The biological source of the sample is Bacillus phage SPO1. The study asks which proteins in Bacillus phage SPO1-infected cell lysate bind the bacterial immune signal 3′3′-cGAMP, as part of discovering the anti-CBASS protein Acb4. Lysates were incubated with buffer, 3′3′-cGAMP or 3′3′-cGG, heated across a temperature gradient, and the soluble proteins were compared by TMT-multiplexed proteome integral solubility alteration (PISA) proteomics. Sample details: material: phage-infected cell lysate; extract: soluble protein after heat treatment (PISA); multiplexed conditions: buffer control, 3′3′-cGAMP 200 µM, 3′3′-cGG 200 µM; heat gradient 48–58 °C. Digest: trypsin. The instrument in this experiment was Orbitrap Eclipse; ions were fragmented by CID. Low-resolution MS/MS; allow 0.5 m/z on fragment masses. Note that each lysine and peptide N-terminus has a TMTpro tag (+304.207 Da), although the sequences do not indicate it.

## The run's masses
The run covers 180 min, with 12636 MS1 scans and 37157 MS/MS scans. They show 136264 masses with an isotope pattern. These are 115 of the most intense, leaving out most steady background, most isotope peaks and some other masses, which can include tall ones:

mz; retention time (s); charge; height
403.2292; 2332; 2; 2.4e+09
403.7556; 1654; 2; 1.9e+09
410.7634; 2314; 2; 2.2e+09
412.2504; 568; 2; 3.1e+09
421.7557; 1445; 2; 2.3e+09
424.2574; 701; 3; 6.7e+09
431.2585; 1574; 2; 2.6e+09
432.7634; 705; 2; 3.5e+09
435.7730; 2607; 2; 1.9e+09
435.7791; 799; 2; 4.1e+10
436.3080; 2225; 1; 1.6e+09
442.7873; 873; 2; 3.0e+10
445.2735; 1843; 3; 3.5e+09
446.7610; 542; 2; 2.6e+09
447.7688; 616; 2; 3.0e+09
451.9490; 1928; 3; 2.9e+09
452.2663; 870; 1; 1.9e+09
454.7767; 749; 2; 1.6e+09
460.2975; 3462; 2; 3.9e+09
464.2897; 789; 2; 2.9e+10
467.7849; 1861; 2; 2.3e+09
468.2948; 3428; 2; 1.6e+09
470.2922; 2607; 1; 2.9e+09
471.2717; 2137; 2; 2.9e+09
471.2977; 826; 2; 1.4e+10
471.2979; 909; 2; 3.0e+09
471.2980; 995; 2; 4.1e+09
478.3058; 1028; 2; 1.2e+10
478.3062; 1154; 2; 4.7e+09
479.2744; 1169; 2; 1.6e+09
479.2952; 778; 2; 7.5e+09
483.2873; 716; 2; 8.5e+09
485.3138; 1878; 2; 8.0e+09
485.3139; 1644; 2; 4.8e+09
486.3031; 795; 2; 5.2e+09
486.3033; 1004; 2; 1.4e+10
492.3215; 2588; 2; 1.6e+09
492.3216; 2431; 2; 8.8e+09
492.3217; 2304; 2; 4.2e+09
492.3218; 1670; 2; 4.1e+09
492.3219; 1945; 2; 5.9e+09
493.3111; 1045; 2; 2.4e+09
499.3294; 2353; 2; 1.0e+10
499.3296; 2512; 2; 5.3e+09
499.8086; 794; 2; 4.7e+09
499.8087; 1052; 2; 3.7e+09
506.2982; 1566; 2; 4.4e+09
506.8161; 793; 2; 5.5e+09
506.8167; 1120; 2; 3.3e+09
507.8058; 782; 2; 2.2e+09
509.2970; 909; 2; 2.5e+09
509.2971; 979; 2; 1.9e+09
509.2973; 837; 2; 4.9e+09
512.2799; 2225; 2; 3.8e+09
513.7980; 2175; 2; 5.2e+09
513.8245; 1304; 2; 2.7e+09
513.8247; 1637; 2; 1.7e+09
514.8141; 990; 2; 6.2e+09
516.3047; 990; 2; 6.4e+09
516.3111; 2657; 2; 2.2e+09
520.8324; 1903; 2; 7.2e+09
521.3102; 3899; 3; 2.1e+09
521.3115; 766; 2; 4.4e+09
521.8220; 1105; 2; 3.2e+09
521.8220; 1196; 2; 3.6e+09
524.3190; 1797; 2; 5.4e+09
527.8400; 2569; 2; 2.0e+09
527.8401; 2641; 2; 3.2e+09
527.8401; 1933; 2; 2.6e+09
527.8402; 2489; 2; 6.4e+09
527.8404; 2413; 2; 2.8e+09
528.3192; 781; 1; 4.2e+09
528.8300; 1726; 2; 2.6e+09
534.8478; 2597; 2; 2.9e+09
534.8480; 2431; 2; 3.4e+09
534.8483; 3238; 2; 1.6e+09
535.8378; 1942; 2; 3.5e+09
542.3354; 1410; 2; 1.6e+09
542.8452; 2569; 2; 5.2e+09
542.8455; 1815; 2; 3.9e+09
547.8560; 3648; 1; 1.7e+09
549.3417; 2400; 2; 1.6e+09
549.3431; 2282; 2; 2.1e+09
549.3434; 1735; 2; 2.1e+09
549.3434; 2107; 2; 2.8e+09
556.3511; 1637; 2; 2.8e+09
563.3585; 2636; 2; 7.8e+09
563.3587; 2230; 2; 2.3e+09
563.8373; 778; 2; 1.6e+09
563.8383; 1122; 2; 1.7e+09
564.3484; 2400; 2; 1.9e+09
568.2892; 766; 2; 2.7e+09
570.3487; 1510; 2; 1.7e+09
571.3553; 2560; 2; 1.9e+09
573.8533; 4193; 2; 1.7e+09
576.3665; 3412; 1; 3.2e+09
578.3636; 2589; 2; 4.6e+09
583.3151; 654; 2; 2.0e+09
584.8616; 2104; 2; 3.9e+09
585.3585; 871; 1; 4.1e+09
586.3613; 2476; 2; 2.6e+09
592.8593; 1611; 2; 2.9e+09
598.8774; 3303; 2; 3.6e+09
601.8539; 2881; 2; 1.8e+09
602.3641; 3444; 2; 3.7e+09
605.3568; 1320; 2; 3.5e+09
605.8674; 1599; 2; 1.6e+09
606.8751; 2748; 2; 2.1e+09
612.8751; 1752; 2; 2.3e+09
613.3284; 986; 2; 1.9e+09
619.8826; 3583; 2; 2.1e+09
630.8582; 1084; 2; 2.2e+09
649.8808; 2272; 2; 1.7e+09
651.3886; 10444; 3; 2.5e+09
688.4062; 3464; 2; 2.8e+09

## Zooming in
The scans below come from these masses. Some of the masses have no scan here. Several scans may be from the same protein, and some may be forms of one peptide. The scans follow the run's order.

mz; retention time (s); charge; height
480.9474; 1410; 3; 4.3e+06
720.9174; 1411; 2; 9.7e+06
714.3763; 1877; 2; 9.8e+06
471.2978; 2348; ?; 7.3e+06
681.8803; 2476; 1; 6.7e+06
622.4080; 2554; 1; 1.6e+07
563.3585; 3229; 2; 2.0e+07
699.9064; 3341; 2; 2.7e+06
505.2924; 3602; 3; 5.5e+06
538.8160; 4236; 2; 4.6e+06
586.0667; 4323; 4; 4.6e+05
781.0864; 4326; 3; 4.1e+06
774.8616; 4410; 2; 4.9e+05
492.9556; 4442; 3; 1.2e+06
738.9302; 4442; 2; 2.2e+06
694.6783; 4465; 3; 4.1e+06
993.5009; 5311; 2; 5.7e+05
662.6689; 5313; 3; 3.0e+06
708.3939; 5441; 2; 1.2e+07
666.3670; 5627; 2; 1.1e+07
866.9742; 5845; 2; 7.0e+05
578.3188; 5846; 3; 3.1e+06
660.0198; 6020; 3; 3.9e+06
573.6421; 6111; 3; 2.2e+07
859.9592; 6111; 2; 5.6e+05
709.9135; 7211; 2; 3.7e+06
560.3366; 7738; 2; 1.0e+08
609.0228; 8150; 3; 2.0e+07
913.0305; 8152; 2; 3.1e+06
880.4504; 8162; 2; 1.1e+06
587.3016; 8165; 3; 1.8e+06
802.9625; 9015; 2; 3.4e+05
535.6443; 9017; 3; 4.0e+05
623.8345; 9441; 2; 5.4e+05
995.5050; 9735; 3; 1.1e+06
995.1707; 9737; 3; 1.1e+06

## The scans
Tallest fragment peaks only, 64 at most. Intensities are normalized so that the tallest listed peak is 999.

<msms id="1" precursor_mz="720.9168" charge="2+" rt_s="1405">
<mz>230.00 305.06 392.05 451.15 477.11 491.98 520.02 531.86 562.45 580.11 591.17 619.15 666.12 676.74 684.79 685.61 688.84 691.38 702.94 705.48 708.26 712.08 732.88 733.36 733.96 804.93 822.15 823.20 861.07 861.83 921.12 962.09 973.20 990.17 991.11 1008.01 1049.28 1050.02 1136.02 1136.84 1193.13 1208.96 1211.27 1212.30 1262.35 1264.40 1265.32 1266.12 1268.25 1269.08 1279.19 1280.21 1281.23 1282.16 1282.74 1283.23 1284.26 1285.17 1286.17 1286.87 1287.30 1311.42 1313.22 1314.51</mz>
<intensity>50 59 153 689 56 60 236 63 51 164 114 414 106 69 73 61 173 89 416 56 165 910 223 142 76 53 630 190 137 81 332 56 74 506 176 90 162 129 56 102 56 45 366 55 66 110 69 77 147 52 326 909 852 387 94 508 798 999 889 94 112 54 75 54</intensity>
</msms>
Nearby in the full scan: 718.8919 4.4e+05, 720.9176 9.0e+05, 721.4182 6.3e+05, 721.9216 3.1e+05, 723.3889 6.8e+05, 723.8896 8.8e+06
Assignments:
  451.15 y1 +K
  580.11 y2 +E
  708.26 y3 +Q
  822.15 y4 +N
  921.12 y5 +V
  1049.28 y6 +Q
  392.05 b1 +S
  520.02 b2 +Q
  619.15 b3 +V
  733.36 b4 +N
  861.07 b5 +Q
  990.17 b6 +E
  973.20 b6-NH3
  491.98 a2
  591.17 a3
  712.08 prec-H2O++
  823.20 y4 isotope
  991.11 b6 isotope
Ranked matches:
1. SQVNQEK - high, 99%

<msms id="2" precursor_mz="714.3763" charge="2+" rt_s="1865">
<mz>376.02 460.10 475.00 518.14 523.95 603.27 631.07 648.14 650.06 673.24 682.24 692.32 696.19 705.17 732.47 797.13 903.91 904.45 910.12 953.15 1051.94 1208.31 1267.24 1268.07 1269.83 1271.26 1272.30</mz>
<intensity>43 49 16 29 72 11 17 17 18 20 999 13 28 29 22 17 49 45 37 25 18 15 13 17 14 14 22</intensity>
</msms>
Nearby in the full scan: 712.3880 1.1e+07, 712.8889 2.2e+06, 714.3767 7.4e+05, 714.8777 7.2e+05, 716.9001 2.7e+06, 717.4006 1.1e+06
Assignments:
  523.95 y4
  696.19 y6 +GD
  953.15 y9 +GVT
  376.02 b1 +A
  732.47 b5
  904.45 b7 +GD
  705.17 prec-H2O++
Ranked matches:
1. AVGVTGDTM(ox)TR - high, 99%

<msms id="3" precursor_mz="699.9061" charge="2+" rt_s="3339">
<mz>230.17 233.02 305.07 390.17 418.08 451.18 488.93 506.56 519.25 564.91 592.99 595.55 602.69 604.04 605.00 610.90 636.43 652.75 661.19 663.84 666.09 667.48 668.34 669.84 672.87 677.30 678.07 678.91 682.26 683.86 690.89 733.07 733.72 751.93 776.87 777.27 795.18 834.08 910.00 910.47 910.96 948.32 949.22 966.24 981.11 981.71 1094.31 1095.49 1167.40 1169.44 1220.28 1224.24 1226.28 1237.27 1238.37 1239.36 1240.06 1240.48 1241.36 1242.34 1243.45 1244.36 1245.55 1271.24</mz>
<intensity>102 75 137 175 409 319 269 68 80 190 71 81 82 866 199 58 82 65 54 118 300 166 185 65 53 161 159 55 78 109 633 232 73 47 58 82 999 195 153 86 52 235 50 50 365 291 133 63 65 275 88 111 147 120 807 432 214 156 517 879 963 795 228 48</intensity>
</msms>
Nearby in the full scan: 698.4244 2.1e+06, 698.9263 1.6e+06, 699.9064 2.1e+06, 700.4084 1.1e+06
Assignments:
  451.18 y1 +K
  564.91 y2 +N
  666.09 y3 +T
  795.18 y4 +E
  910.00 y5 +D
  981.11 y6 +A
  418.08 b1 +L
  488.93 b2 +A
  604.04 b3 +D
  733.07 b4 +E
  834.08 b5 +T
  948.32 b6 +N
  390.17 a1
  690.89 prec-H2O++
  605.00 b3 isotope
  949.22 b6 isotope
Ranked matches:
1. LADETNK - high, 99%

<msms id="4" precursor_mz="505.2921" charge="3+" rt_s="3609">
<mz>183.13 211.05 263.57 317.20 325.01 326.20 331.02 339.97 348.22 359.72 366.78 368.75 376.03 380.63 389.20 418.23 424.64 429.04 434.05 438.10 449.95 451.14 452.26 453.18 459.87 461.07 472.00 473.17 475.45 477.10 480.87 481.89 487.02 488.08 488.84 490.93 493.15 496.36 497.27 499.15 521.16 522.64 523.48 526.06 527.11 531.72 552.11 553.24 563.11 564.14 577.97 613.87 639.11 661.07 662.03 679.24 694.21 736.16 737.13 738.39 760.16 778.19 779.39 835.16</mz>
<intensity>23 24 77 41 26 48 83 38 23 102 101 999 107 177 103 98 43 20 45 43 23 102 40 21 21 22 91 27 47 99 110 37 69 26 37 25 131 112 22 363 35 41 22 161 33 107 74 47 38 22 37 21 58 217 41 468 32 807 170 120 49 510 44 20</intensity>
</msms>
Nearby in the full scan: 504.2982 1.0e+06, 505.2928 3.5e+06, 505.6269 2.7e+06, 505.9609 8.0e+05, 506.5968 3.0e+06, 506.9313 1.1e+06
Assignments:
  389.20 y3 +TLR
  526.06 y4 +H
  639.11 y5 +L
  736.16 y6 +P
  368.75 y6++
  418.23 y7++ +V
  521.16 b2 +SE
  577.97 b3 +G
  679.24 b4 +T
  778.19 b5 +V
  359.72 y6-H2O++
  380.63 b5-H2O++
  493.15 a2
  661.07 b4-H2O or b10-H2O++
  499.15 prec-H2O+++
  527.11 y4 isotope
  737.13 y6 isotope
Ranked matches:
1. SEGTVPLHTLR - high, 99%

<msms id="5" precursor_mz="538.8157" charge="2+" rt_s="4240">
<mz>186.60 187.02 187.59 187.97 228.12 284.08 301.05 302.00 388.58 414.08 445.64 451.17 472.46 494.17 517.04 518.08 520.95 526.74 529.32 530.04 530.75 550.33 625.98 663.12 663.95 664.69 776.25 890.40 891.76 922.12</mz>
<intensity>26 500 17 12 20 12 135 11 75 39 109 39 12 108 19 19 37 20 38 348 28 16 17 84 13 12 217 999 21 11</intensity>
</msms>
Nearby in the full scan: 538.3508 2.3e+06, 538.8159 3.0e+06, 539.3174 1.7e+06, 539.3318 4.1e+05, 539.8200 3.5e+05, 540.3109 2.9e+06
Assignments:
  187.02 y2 +PA
  301.05 y3 +N
  414.08 y4 +I
  663.12 b4
  776.25 b5 +I
  890.40 b6 +N
  530.04 prec-H2O++
  663.95 b4 isotope
Ranked matches:
1. TASVINPA - medium, 65%

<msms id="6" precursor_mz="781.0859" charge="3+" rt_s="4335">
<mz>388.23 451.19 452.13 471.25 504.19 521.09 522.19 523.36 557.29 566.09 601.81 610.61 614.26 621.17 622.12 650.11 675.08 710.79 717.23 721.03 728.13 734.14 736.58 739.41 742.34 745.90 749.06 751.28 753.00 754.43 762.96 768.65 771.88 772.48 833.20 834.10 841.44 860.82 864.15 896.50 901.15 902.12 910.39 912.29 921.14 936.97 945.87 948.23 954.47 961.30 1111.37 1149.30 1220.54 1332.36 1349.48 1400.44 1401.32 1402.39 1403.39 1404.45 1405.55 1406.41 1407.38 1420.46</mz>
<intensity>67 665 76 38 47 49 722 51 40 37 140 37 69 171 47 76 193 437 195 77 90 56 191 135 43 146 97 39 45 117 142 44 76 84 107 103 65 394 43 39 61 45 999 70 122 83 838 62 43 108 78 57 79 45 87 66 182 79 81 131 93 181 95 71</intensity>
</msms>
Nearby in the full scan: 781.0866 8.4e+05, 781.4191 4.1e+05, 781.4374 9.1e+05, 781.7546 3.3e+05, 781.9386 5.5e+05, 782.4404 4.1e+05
Assignments:
  451.19 y1 +K
  522.19 y2 +A
  621.17 y3 +V
  864.15 y5 +QD
  921.14 y6 +G
  734.14 b4
  833.20 b5 +V
  961.30 b6 +Q
  1149.30 b8 +ST
  1220.54 b9 +A
  610.61 b9++
  1349.48 b10 +E
  675.08 b10++
  1420.46 b11 +A
  710.79 b11++
  739.41 b12++ +G
  860.82 b14++ +QD
  910.39 b15++ +V
  945.87 b16++ +A
  504.19 y2-H2O
  745.90 y12-H2O++
  717.23 b4-NH3
  566.09 b8-H2O++
  601.81 b9-H2O++
  936.97 b16-H2O++
  452.13 y1 isotope
  523.36 y2 isotope
  622.12 y3 isotope
Ranked matches:
1. TEAQVQSTAEAGQDVAK - high, 99%

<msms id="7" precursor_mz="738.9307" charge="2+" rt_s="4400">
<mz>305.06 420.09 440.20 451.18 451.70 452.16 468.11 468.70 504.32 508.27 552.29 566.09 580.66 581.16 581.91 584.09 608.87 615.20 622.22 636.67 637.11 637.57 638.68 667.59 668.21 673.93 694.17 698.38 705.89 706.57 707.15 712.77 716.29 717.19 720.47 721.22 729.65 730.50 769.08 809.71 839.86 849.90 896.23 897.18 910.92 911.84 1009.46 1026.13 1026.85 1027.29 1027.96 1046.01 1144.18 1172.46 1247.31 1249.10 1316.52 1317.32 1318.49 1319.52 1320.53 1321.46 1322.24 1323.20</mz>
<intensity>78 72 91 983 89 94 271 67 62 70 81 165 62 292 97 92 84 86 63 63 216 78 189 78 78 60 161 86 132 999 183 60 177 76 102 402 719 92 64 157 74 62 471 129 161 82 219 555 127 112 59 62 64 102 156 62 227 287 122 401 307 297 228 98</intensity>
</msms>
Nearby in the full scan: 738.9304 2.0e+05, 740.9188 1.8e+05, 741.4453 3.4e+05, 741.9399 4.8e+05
Assignments:
  451.18 y1 +K
  566.09 y2 +D
  637.11 y3 +A
  896.23 y6 +STA
  1009.46 y7 +I
  468.11 b1 +Y
  581.16 b2 +I
  668.21 b3 +S
  769.08 b4 +T
  1026.13 b7 +AAD
  440.20 a1
  729.65 prec-H2O++
  897.18 y6 isotope
Ranked matches:
1. YISTAADK - high, 99%

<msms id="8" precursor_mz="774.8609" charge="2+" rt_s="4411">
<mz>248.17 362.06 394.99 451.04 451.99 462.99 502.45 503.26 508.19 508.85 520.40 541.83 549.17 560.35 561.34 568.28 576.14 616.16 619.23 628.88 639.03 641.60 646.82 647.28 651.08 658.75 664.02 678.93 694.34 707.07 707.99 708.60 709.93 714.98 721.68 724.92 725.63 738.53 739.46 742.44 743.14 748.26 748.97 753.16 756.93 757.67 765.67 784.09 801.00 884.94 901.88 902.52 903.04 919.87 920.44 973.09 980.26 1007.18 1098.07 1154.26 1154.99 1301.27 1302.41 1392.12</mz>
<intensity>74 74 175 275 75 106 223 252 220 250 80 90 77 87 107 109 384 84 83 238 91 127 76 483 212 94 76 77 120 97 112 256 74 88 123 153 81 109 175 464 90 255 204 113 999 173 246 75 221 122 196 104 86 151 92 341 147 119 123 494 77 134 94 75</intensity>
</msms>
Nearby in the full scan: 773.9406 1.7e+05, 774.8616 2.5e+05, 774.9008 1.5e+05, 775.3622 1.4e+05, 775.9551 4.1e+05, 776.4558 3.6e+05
Assignments:
  394.99 y3 +M(ox)ND
  541.83 y4 +F
  628.88 y5 +S
  801.00 y7 +GD
  901.88 y8 +T
  973.09 y9 +A
  362.06 b1 +G
  462.99 b2 +T
  576.14 b3 +I
  647.28 b4 +A
  748.26 b5 +T
  920.44 b7 +GD
  1007.18 b8 +S
  1154.26 b9 +F
  1301.27 b10 +M(ox)
  784.09 y7-NH3
  619.23 a4
  765.67 prec-H2O++
  1302.41 b10 isotope
Ranked matches:
1. GTIATGDSFM(ox)ND - high, 99%

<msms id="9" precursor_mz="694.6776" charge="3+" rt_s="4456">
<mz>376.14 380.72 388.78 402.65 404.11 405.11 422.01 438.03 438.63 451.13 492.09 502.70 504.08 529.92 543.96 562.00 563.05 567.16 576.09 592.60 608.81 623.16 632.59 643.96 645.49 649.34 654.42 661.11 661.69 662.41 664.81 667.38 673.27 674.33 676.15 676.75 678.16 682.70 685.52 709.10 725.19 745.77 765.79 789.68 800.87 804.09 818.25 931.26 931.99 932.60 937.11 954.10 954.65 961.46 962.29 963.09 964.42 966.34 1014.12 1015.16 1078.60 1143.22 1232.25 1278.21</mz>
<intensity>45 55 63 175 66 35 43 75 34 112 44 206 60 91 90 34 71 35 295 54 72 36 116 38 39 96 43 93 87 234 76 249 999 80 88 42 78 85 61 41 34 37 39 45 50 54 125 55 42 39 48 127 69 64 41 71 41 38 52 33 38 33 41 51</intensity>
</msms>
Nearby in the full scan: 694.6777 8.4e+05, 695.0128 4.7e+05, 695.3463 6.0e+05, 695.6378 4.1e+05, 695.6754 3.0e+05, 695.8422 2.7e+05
Assignments:
  818.25 y7
  1078.60 y9 +M(ox)L
  667.38 b4
  402.65 b5++ +H
  502.70 b7++ +AE
  576.09 b8++ +M(ox)
  632.59 b9++ +L
  954.65 b15++
  673.27 y6-NH3
  649.34 b4-H2O
  674.33 y6-NH3 isotope
Ranked matches:
1. GFGTHAEM(ox)LQGETLDR - high, 98%

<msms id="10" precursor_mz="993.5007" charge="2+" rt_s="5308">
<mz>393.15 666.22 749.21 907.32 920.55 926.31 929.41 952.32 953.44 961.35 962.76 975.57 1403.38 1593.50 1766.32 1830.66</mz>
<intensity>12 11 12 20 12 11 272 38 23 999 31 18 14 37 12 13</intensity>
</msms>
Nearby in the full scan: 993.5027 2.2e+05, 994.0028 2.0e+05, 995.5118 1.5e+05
Assignments:
  393.15 y3 +AM(ox)R
  749.21 y6 +IQD
  666.22 b3 +TIM(ox)
  907.32 b5 +LQ
  1593.50 b11
Ranked matches:
1. TIM(ox)LQSNEIQDAM(ox)R - fairly high, 90%

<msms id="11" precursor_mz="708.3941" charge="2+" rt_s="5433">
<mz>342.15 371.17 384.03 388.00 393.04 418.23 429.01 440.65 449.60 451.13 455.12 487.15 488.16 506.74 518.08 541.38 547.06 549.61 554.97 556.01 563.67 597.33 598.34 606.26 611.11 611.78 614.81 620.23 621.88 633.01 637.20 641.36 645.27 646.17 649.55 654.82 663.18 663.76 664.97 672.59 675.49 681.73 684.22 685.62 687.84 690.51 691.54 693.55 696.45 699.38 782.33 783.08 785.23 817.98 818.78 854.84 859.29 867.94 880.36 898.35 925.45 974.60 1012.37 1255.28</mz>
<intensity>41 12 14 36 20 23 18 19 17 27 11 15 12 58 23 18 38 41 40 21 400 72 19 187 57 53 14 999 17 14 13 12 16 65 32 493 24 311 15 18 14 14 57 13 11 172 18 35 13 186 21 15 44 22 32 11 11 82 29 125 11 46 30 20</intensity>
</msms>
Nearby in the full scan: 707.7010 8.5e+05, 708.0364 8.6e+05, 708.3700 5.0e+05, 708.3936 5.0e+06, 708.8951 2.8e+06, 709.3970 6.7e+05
Assignments:
  518.08 y5
  418.23 b1 +L
  547.06 b2 +E
  684.22 b3 +H
  785.23 b4 +T
  898.35 b5 +I
  1012.37 b6 +N
  563.67 b7++ +N
  620.23 b8++ +L
  663.76 b9++ +S
  880.36 b5-H2O
  654.82 b9-H2O++
  699.38 prec-H2O++
Ranked matches:
1. LEHTINNLSA - high, 99%

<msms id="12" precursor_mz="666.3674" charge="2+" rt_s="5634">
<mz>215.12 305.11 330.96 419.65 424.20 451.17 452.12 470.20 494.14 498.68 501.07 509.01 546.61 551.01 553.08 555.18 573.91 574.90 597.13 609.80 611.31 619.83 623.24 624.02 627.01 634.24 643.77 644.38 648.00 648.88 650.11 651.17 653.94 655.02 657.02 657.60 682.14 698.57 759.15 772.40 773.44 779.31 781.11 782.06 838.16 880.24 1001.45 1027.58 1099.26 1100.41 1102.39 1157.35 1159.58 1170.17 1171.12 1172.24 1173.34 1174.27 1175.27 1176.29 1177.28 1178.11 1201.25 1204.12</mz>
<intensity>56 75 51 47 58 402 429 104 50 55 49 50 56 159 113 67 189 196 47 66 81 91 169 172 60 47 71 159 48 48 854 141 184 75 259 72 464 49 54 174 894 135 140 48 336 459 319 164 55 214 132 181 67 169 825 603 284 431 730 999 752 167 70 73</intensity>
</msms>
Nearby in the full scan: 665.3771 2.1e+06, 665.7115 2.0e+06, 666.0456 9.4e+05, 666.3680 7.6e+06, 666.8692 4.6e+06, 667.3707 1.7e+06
Assignments:
  330.96 y3 +VGR
  494.14 y4 +Y
  551.01 y5 +G
  650.11 y6 +V
  779.31 y7 +E
  880.24 y8 +T
  452.12 b1 +F
  553.08 b2 +T
  682.14 b3 +E
  781.11 b4 +V
  838.16 b5 +G
  1001.45 b6 +Y
  1100.41 b7 +V
  1157.35 b8 +G
  424.20 a1
  657.02 prec-H2O++
  651.17 y6 isotope
  782.06 b4 isotope
Ranked matches:
1. FTEVGYVGR - high, 99%

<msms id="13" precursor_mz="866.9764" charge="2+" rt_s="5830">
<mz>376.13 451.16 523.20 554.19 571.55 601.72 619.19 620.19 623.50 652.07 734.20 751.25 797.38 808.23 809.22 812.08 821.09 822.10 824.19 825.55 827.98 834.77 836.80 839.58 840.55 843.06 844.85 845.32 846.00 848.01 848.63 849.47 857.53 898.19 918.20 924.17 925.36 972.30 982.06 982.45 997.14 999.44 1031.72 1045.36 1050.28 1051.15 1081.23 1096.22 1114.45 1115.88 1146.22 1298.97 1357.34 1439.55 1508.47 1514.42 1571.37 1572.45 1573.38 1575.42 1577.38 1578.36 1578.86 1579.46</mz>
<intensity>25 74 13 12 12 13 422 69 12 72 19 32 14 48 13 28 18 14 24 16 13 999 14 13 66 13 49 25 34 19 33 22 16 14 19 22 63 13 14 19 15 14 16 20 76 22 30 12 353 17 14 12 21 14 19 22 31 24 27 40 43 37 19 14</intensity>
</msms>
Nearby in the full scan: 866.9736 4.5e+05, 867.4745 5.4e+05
Assignments:
  451.16 y1 +K
  619.19 y3 +PA
  376.13 b1 +A
  652.07 b3 +FE
  751.25 b4 +V
  1114.45 b7 +M(ox)TD
  620.19 y3 isotope
Ranked matches:
1. AFEVM(ox)TDPAK - high, 99%

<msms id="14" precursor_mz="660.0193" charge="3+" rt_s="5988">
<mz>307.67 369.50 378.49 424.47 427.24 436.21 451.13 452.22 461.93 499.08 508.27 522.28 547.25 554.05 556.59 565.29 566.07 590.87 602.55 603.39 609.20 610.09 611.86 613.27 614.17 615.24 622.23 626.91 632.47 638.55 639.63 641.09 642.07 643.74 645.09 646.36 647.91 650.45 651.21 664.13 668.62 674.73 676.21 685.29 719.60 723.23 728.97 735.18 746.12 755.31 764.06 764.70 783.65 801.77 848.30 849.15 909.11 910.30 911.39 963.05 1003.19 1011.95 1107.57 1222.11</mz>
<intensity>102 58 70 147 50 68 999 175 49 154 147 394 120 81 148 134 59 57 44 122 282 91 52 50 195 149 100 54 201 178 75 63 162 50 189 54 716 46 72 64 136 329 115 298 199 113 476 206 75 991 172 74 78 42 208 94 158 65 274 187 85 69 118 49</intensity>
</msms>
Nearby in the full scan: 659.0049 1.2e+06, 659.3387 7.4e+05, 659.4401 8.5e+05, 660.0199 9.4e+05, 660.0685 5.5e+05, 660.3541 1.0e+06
Assignments:
  451.13 y1 +K
  522.28 y2 +A
  609.20 y3 +S
  378.49 y4++ +M(ox)
  436.21 y5++ +D
  508.27 y7++ +GS
  622.23 y9++ +ID
  565.29 b2 +M(ox)L
  664.13 b3 +V
  735.18 b4 +A
  848.30 b5 +I
  1107.57 b8 +DGS
  554.05 b8++
  611.86 b9++ +D
  685.29 b10++ +M(ox)
  728.97 b11++ +S
  613.27 y9-H2O++
  547.25 b2-H2O
  646.36 b3-H2O
  676.21 b10-H2O++
  755.31 b12-H2O++
  764.06 y12++ or b12++
  610.09 y3 isotope
  849.15 b5 isotope
Ranked matches:
1. M(ox)LVAIDGSDM(ox)SAK - high, 99%

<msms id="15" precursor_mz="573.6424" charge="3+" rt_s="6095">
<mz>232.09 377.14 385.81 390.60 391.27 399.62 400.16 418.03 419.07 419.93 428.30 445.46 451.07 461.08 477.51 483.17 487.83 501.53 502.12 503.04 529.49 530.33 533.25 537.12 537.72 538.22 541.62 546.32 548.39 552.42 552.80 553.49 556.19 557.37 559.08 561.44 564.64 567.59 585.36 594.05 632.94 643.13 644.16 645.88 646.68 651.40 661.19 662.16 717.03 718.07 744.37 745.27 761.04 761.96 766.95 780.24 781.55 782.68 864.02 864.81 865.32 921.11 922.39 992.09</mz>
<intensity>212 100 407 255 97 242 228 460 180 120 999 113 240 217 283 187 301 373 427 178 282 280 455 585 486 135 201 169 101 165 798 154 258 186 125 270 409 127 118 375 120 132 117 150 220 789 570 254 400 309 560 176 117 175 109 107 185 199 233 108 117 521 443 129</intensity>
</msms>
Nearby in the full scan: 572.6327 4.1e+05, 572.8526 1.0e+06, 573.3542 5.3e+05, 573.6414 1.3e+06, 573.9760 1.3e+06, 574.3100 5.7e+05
Assignments:
  232.09 y2 +GR
  418.03 y4 +GE
  533.25 y5 +D
  717.03 y7 +AL
  921.11 y9 +GF
  529.49 y10++ +H
  661.19 b4
  399.62 b5++ +H
  428.30 b6++ +G
  502.12 b7++ +F
  537.12 b8++ +A
  594.05 b9++ +L
  651.40 b10++ +D
  744.37 b12++ +GE
  556.19 b3-H2O
  780.24 b5-H2O
  461.08 b2 or y9++
  567.59 prec-H2O+++
  419.07 y4 isotope
  662.16 b4 isotope
Ranked matches:
1. GVLSHGFALDGEGR - high, 99%

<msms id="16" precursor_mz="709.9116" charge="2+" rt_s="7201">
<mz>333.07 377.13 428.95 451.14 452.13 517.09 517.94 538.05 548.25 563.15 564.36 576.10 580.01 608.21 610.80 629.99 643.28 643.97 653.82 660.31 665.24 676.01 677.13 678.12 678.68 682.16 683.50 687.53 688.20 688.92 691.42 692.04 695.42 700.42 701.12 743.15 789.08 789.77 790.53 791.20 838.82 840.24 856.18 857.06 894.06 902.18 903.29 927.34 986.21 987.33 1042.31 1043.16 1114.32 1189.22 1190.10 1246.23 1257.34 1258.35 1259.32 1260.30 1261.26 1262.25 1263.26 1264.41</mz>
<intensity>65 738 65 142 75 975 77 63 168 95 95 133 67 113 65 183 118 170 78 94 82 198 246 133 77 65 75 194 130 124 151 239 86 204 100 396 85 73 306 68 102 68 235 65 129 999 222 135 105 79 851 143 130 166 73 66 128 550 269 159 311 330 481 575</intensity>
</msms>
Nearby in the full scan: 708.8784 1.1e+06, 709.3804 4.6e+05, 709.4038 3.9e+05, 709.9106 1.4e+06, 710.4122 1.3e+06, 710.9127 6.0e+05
Assignments:
  377.13 y3 +TTR
  563.15 y5 +AD
  676.01 y6 +I
  789.08 y7 +I
  902.18 y8 +L
  517.09 b2 +PD
  629.99 b3 +L
  743.15 b4 +I
  856.18 b5 +I
  927.34 b6 +A
  1042.31 b7 +D
  517.94 b2 isotope
  857.06 b5 isotope
  903.29 y8 isotope
  1043.16 b7 isotope
Ranked matches:
1. PDLIIADTTR - high, 98%

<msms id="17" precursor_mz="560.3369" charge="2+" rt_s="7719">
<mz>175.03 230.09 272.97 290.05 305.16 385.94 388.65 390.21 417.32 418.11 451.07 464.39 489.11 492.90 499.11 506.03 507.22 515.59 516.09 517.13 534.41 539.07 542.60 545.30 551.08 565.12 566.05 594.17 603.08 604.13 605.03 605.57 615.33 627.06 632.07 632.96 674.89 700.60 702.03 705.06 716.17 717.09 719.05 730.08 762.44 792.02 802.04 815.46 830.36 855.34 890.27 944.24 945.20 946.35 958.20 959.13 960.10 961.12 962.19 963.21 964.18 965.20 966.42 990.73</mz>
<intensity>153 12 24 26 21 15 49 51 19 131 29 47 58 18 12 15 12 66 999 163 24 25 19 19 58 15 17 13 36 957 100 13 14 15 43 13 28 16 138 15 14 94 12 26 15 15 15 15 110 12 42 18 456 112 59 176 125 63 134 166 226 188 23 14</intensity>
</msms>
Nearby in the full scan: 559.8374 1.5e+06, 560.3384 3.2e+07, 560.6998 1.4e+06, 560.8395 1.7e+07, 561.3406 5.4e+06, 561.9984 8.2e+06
Assignments:
  175.03 y1 +R
  290.05 y2 +D
  516.09 y4 +LL
  702.03 y6 +AD
  418.11 b1 +I
  489.11 b2 +A
  604.13 b3 +D
  830.36 b5 +LL
  945.20 b6 +D
  272.97 y2-NH3
  390.21 a1
  551.08 prec-H2O++
  517.13 y4 isotope
  605.03 b3 isotope
  946.35 b6 isotope
Ranked matches:
1. IADLLDR - fairly high, 85%
2. LADIIDR - very low, 5%
These differ only by I and L, which have the same mass.

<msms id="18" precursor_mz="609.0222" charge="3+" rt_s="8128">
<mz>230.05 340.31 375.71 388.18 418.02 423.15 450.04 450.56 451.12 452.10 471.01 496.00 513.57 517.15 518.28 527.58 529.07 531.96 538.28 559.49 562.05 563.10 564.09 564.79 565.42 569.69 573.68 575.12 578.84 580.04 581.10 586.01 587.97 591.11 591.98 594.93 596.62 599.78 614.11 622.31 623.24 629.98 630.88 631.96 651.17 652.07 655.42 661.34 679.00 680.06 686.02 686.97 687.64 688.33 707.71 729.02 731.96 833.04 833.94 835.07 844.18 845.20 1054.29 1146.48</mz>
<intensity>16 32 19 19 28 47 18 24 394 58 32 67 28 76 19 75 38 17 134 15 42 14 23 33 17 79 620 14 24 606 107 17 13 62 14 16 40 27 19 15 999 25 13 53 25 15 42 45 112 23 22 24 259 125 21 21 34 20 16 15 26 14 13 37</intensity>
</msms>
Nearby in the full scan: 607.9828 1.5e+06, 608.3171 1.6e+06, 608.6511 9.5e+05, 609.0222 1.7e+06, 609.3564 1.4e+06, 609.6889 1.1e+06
Assignments:
  451.12 y1 +K
  580.04 y2 +E
  418.02 b1 +I
  517.15 b2 +V
  423.15 b5++ +SQI
  1146.48 b8 +DDA
  573.68 b8++
  623.24 b9++ +V
  687.64 b10++ +E
  562.05 y2-H2O
  529.07 b7-H2O++
  538.28 b7++ or y7-H2O++
  679.00 y3 or b10-H2O++
  452.10 y1 isotope
  518.28 b2 isotope
  563.10 y2-H2O isotope
  581.10 y2 isotope
Ranked matches:
1. IVSQIDDAVEK - high, 99%

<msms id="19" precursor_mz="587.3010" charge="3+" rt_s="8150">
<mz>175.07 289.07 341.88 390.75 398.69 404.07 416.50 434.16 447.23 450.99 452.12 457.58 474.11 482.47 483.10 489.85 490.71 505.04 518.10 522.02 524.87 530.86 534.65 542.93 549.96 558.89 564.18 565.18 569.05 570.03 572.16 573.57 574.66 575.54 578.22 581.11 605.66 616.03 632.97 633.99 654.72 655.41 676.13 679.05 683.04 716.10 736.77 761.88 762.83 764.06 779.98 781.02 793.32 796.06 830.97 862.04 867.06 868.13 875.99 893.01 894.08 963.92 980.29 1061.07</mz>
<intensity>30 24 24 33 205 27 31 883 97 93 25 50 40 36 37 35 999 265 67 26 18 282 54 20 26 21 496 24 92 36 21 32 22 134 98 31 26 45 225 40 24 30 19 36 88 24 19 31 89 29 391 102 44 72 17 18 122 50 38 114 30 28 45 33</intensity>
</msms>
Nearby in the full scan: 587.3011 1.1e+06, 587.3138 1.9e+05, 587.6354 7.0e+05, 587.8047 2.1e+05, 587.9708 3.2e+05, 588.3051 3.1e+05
Assignments:
  404.07 y3 +DNR
  518.10 y4 +N
  632.97 y5 +D
  779.98 y6 +F
  893.01 y7 +L
  447.23 y7++
  482.47 y8++ +A
  683.04 b4
  796.06 b5 +I
  398.69 b5++
  867.06 b6 +A
  434.16 b6++
  980.29 b7 +L
  490.71 b7++
  564.18 b8++ +F
  793.32 b12++
  616.03 y5-NH3
  633.99 y5 isotope
  781.02 y6 isotope
  868.13 b6 isotope
  894.08 y7 isotope
Ranked matches:
1. GSYAIALFDNDNR - high, 99%

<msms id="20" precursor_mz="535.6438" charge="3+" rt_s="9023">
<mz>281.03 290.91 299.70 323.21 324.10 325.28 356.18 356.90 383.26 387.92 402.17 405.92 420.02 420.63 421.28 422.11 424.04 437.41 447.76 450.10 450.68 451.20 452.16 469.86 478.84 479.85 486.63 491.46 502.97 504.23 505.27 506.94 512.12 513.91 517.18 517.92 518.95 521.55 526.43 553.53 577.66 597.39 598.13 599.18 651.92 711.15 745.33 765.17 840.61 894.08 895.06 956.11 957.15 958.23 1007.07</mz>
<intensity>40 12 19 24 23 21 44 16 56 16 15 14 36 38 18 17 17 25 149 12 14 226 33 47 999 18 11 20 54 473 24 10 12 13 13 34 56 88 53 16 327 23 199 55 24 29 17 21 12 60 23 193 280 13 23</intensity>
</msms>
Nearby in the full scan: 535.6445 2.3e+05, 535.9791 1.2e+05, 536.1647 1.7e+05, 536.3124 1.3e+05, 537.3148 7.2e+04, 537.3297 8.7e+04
Assignments:
  451.20 y1 +K
  598.13 y2 +F
  711.15 y3 +L
  356.18 y3++
  420.63 y4++ +E
  651.92 b3 +EM(ox)A
  765.17 b4 +L
  894.08 b5 +E
  447.76 b5++
  504.23 b6++ +L
  577.66 b7++ +F
  452.16 y1 isotope
  599.18 y2 isotope
  895.06 b5 isotope
Ranked matches:
1. EM(ox)ALELFK - high, 98%

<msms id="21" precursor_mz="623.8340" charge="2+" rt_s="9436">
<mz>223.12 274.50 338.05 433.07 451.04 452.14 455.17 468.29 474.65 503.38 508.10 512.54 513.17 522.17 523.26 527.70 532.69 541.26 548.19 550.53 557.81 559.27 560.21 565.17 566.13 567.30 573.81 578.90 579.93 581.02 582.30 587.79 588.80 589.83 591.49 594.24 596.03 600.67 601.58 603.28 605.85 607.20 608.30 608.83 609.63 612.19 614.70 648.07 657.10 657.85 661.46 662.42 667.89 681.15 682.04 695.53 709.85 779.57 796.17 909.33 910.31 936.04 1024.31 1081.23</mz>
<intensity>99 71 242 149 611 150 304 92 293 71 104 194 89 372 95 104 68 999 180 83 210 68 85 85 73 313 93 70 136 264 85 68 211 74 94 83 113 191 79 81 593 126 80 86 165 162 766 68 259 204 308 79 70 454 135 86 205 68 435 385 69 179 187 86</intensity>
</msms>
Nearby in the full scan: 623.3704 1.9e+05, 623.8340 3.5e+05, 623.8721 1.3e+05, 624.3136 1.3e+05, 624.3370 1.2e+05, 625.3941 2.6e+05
Assignments:
  223.12 y2 +GF
  338.05 y3 +D
  451.04 y4 +I
  578.90 y5 +Q
  468.29 b1 +Y
  581.02 b2 +L
  796.17 b4 +SQ
  909.33 b5 +I
  1024.31 b6 +D
  1081.23 b7 +G
  433.07 y4-H2O
  648.07 y6-H2O
  614.70 prec-H2O++
  452.14 y4 isotope
  910.31 b5 isotope
Ranked matches:
1. YLSQIDGF - high, 99%

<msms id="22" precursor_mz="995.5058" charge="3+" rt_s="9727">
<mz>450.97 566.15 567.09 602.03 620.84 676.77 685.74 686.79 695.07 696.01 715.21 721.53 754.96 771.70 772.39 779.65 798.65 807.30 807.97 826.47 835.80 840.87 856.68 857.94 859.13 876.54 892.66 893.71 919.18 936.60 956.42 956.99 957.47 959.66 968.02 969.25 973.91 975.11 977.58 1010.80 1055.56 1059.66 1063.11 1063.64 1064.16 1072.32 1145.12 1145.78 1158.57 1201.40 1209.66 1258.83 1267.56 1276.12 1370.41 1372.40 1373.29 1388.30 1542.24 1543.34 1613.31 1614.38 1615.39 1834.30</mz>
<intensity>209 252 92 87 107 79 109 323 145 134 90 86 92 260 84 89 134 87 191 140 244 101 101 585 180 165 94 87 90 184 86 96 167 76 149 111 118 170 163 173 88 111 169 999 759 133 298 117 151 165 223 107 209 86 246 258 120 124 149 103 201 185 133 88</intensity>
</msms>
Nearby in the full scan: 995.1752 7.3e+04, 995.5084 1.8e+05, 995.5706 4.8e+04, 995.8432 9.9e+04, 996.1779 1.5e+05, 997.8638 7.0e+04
Assignments:
  450.97 y1 +K
  566.15 y2 +D
  695.07 y3 +E
  1370.41 y9
  685.74 y9++
  754.96 b4
  1372.40 b10
  686.79 b10++
  715.21 b11++ +G
  771.70 b12++ +I
  807.30 b13++ +A
  835.80 b14++ +G
  892.66 b15++ +L
  1063.64 b18++ +ENV
  1209.66 b20++ +YE
  676.77 y9-H2O++
  1145.12 b19++ or b8
  567.09 y2 isotope
  1373.29 b10 isotope
Ranked matches:
1. EGTYSDTSNIGIAGLENVYEDK via the M+1 peak - fairly high, 90%

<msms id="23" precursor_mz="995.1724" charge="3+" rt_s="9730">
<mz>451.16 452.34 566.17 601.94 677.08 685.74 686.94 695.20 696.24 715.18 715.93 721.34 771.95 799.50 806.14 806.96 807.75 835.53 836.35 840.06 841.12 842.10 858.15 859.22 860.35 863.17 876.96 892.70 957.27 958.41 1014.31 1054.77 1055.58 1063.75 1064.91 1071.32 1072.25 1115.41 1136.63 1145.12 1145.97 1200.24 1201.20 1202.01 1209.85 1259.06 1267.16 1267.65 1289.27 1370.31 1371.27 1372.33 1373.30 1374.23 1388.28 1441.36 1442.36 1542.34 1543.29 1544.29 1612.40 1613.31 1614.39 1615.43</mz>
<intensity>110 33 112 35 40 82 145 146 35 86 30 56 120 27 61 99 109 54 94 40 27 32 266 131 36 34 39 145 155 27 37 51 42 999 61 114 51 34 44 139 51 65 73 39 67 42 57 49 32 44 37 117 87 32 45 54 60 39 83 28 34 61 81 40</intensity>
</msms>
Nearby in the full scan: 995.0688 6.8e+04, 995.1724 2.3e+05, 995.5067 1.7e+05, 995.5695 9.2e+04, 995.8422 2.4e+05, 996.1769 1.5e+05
Assignments:
  451.16 y1 +K
  566.17 y2 +D
  695.20 y3 +E
  858.15 y4 +Y
  1071.32 y6 +NV
  685.74 y9++ +GLE
  721.34 y10++ +A
  806.14 y12++ +GI
  842.10 b5
  1372.33 b10
  686.94 b10++
  715.18 b11++ +G
  1542.34 b12 +I
  771.95 b12++
  807.75 b13++ +A
  836.35 b14++ +G
  892.70 b15++ +L
  1063.75 b18++ +ENV
  957.27 y5 or b6
  1145.12 b19++ or b8
  452.34 y1 isotope
  696.24 y3 isotope
  859.22 y4 isotope
  1072.25 y6 isotope
  1373.30 b10 isotope
Ranked matches:
1. EGTYSDTSNIGIAGLENVYEDK - high, 99%

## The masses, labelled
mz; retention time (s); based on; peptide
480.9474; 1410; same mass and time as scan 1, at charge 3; SQVNQEK
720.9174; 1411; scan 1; SQVNQEK
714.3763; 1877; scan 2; AVGVTGDTM(ox)TR
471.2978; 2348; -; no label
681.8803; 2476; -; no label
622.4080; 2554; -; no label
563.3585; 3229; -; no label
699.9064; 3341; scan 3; LADETNK
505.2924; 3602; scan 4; SEGTVPLHTLR
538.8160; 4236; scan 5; TASVINPA (uncertain)
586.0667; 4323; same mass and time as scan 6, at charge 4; TEAQVQSTAEAGQDVAK
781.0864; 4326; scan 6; TEAQVQSTAEAGQDVAK
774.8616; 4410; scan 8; GTIATGDSFM(ox)ND
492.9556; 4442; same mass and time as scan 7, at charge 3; YISTAADK
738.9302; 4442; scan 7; YISTAADK
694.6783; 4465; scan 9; GFGTHAEM(ox)LQGETLDR
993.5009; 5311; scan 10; TIM(ox)LQSNEIQDAM(ox)R
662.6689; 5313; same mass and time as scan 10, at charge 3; TIM(ox)LQSNEIQDAM(ox)R
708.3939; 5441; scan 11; LEHTINNLSA
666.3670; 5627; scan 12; FTEVGYVGR
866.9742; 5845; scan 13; AFEVM(ox)TDPAK
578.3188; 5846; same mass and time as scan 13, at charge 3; AFEVM(ox)TDPAK
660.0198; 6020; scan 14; M(ox)LVAIDGSDM(ox)SAK
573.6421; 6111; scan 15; GVLSHGFALDGEGR
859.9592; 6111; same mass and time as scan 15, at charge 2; GVLSHGFALDGEGR
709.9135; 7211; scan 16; PDLIIADTTR
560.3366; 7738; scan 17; IADLLDR
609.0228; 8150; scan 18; IVSQIDDAVEK
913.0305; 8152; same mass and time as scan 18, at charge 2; IVSQIDDAVEK
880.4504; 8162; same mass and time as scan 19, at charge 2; GSYAIALFDNDNR
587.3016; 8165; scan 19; GSYAIALFDNDNR
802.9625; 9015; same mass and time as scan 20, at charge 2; EM(ox)ALELFK
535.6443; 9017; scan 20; EM(ox)ALELFK
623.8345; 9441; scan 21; YLSQIDGF
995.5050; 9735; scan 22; EGTYSDTSNIGIAGLENVYEDK via the M+1 peak
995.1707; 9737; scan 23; EGTYSDTSNIGIAGLENVYEDK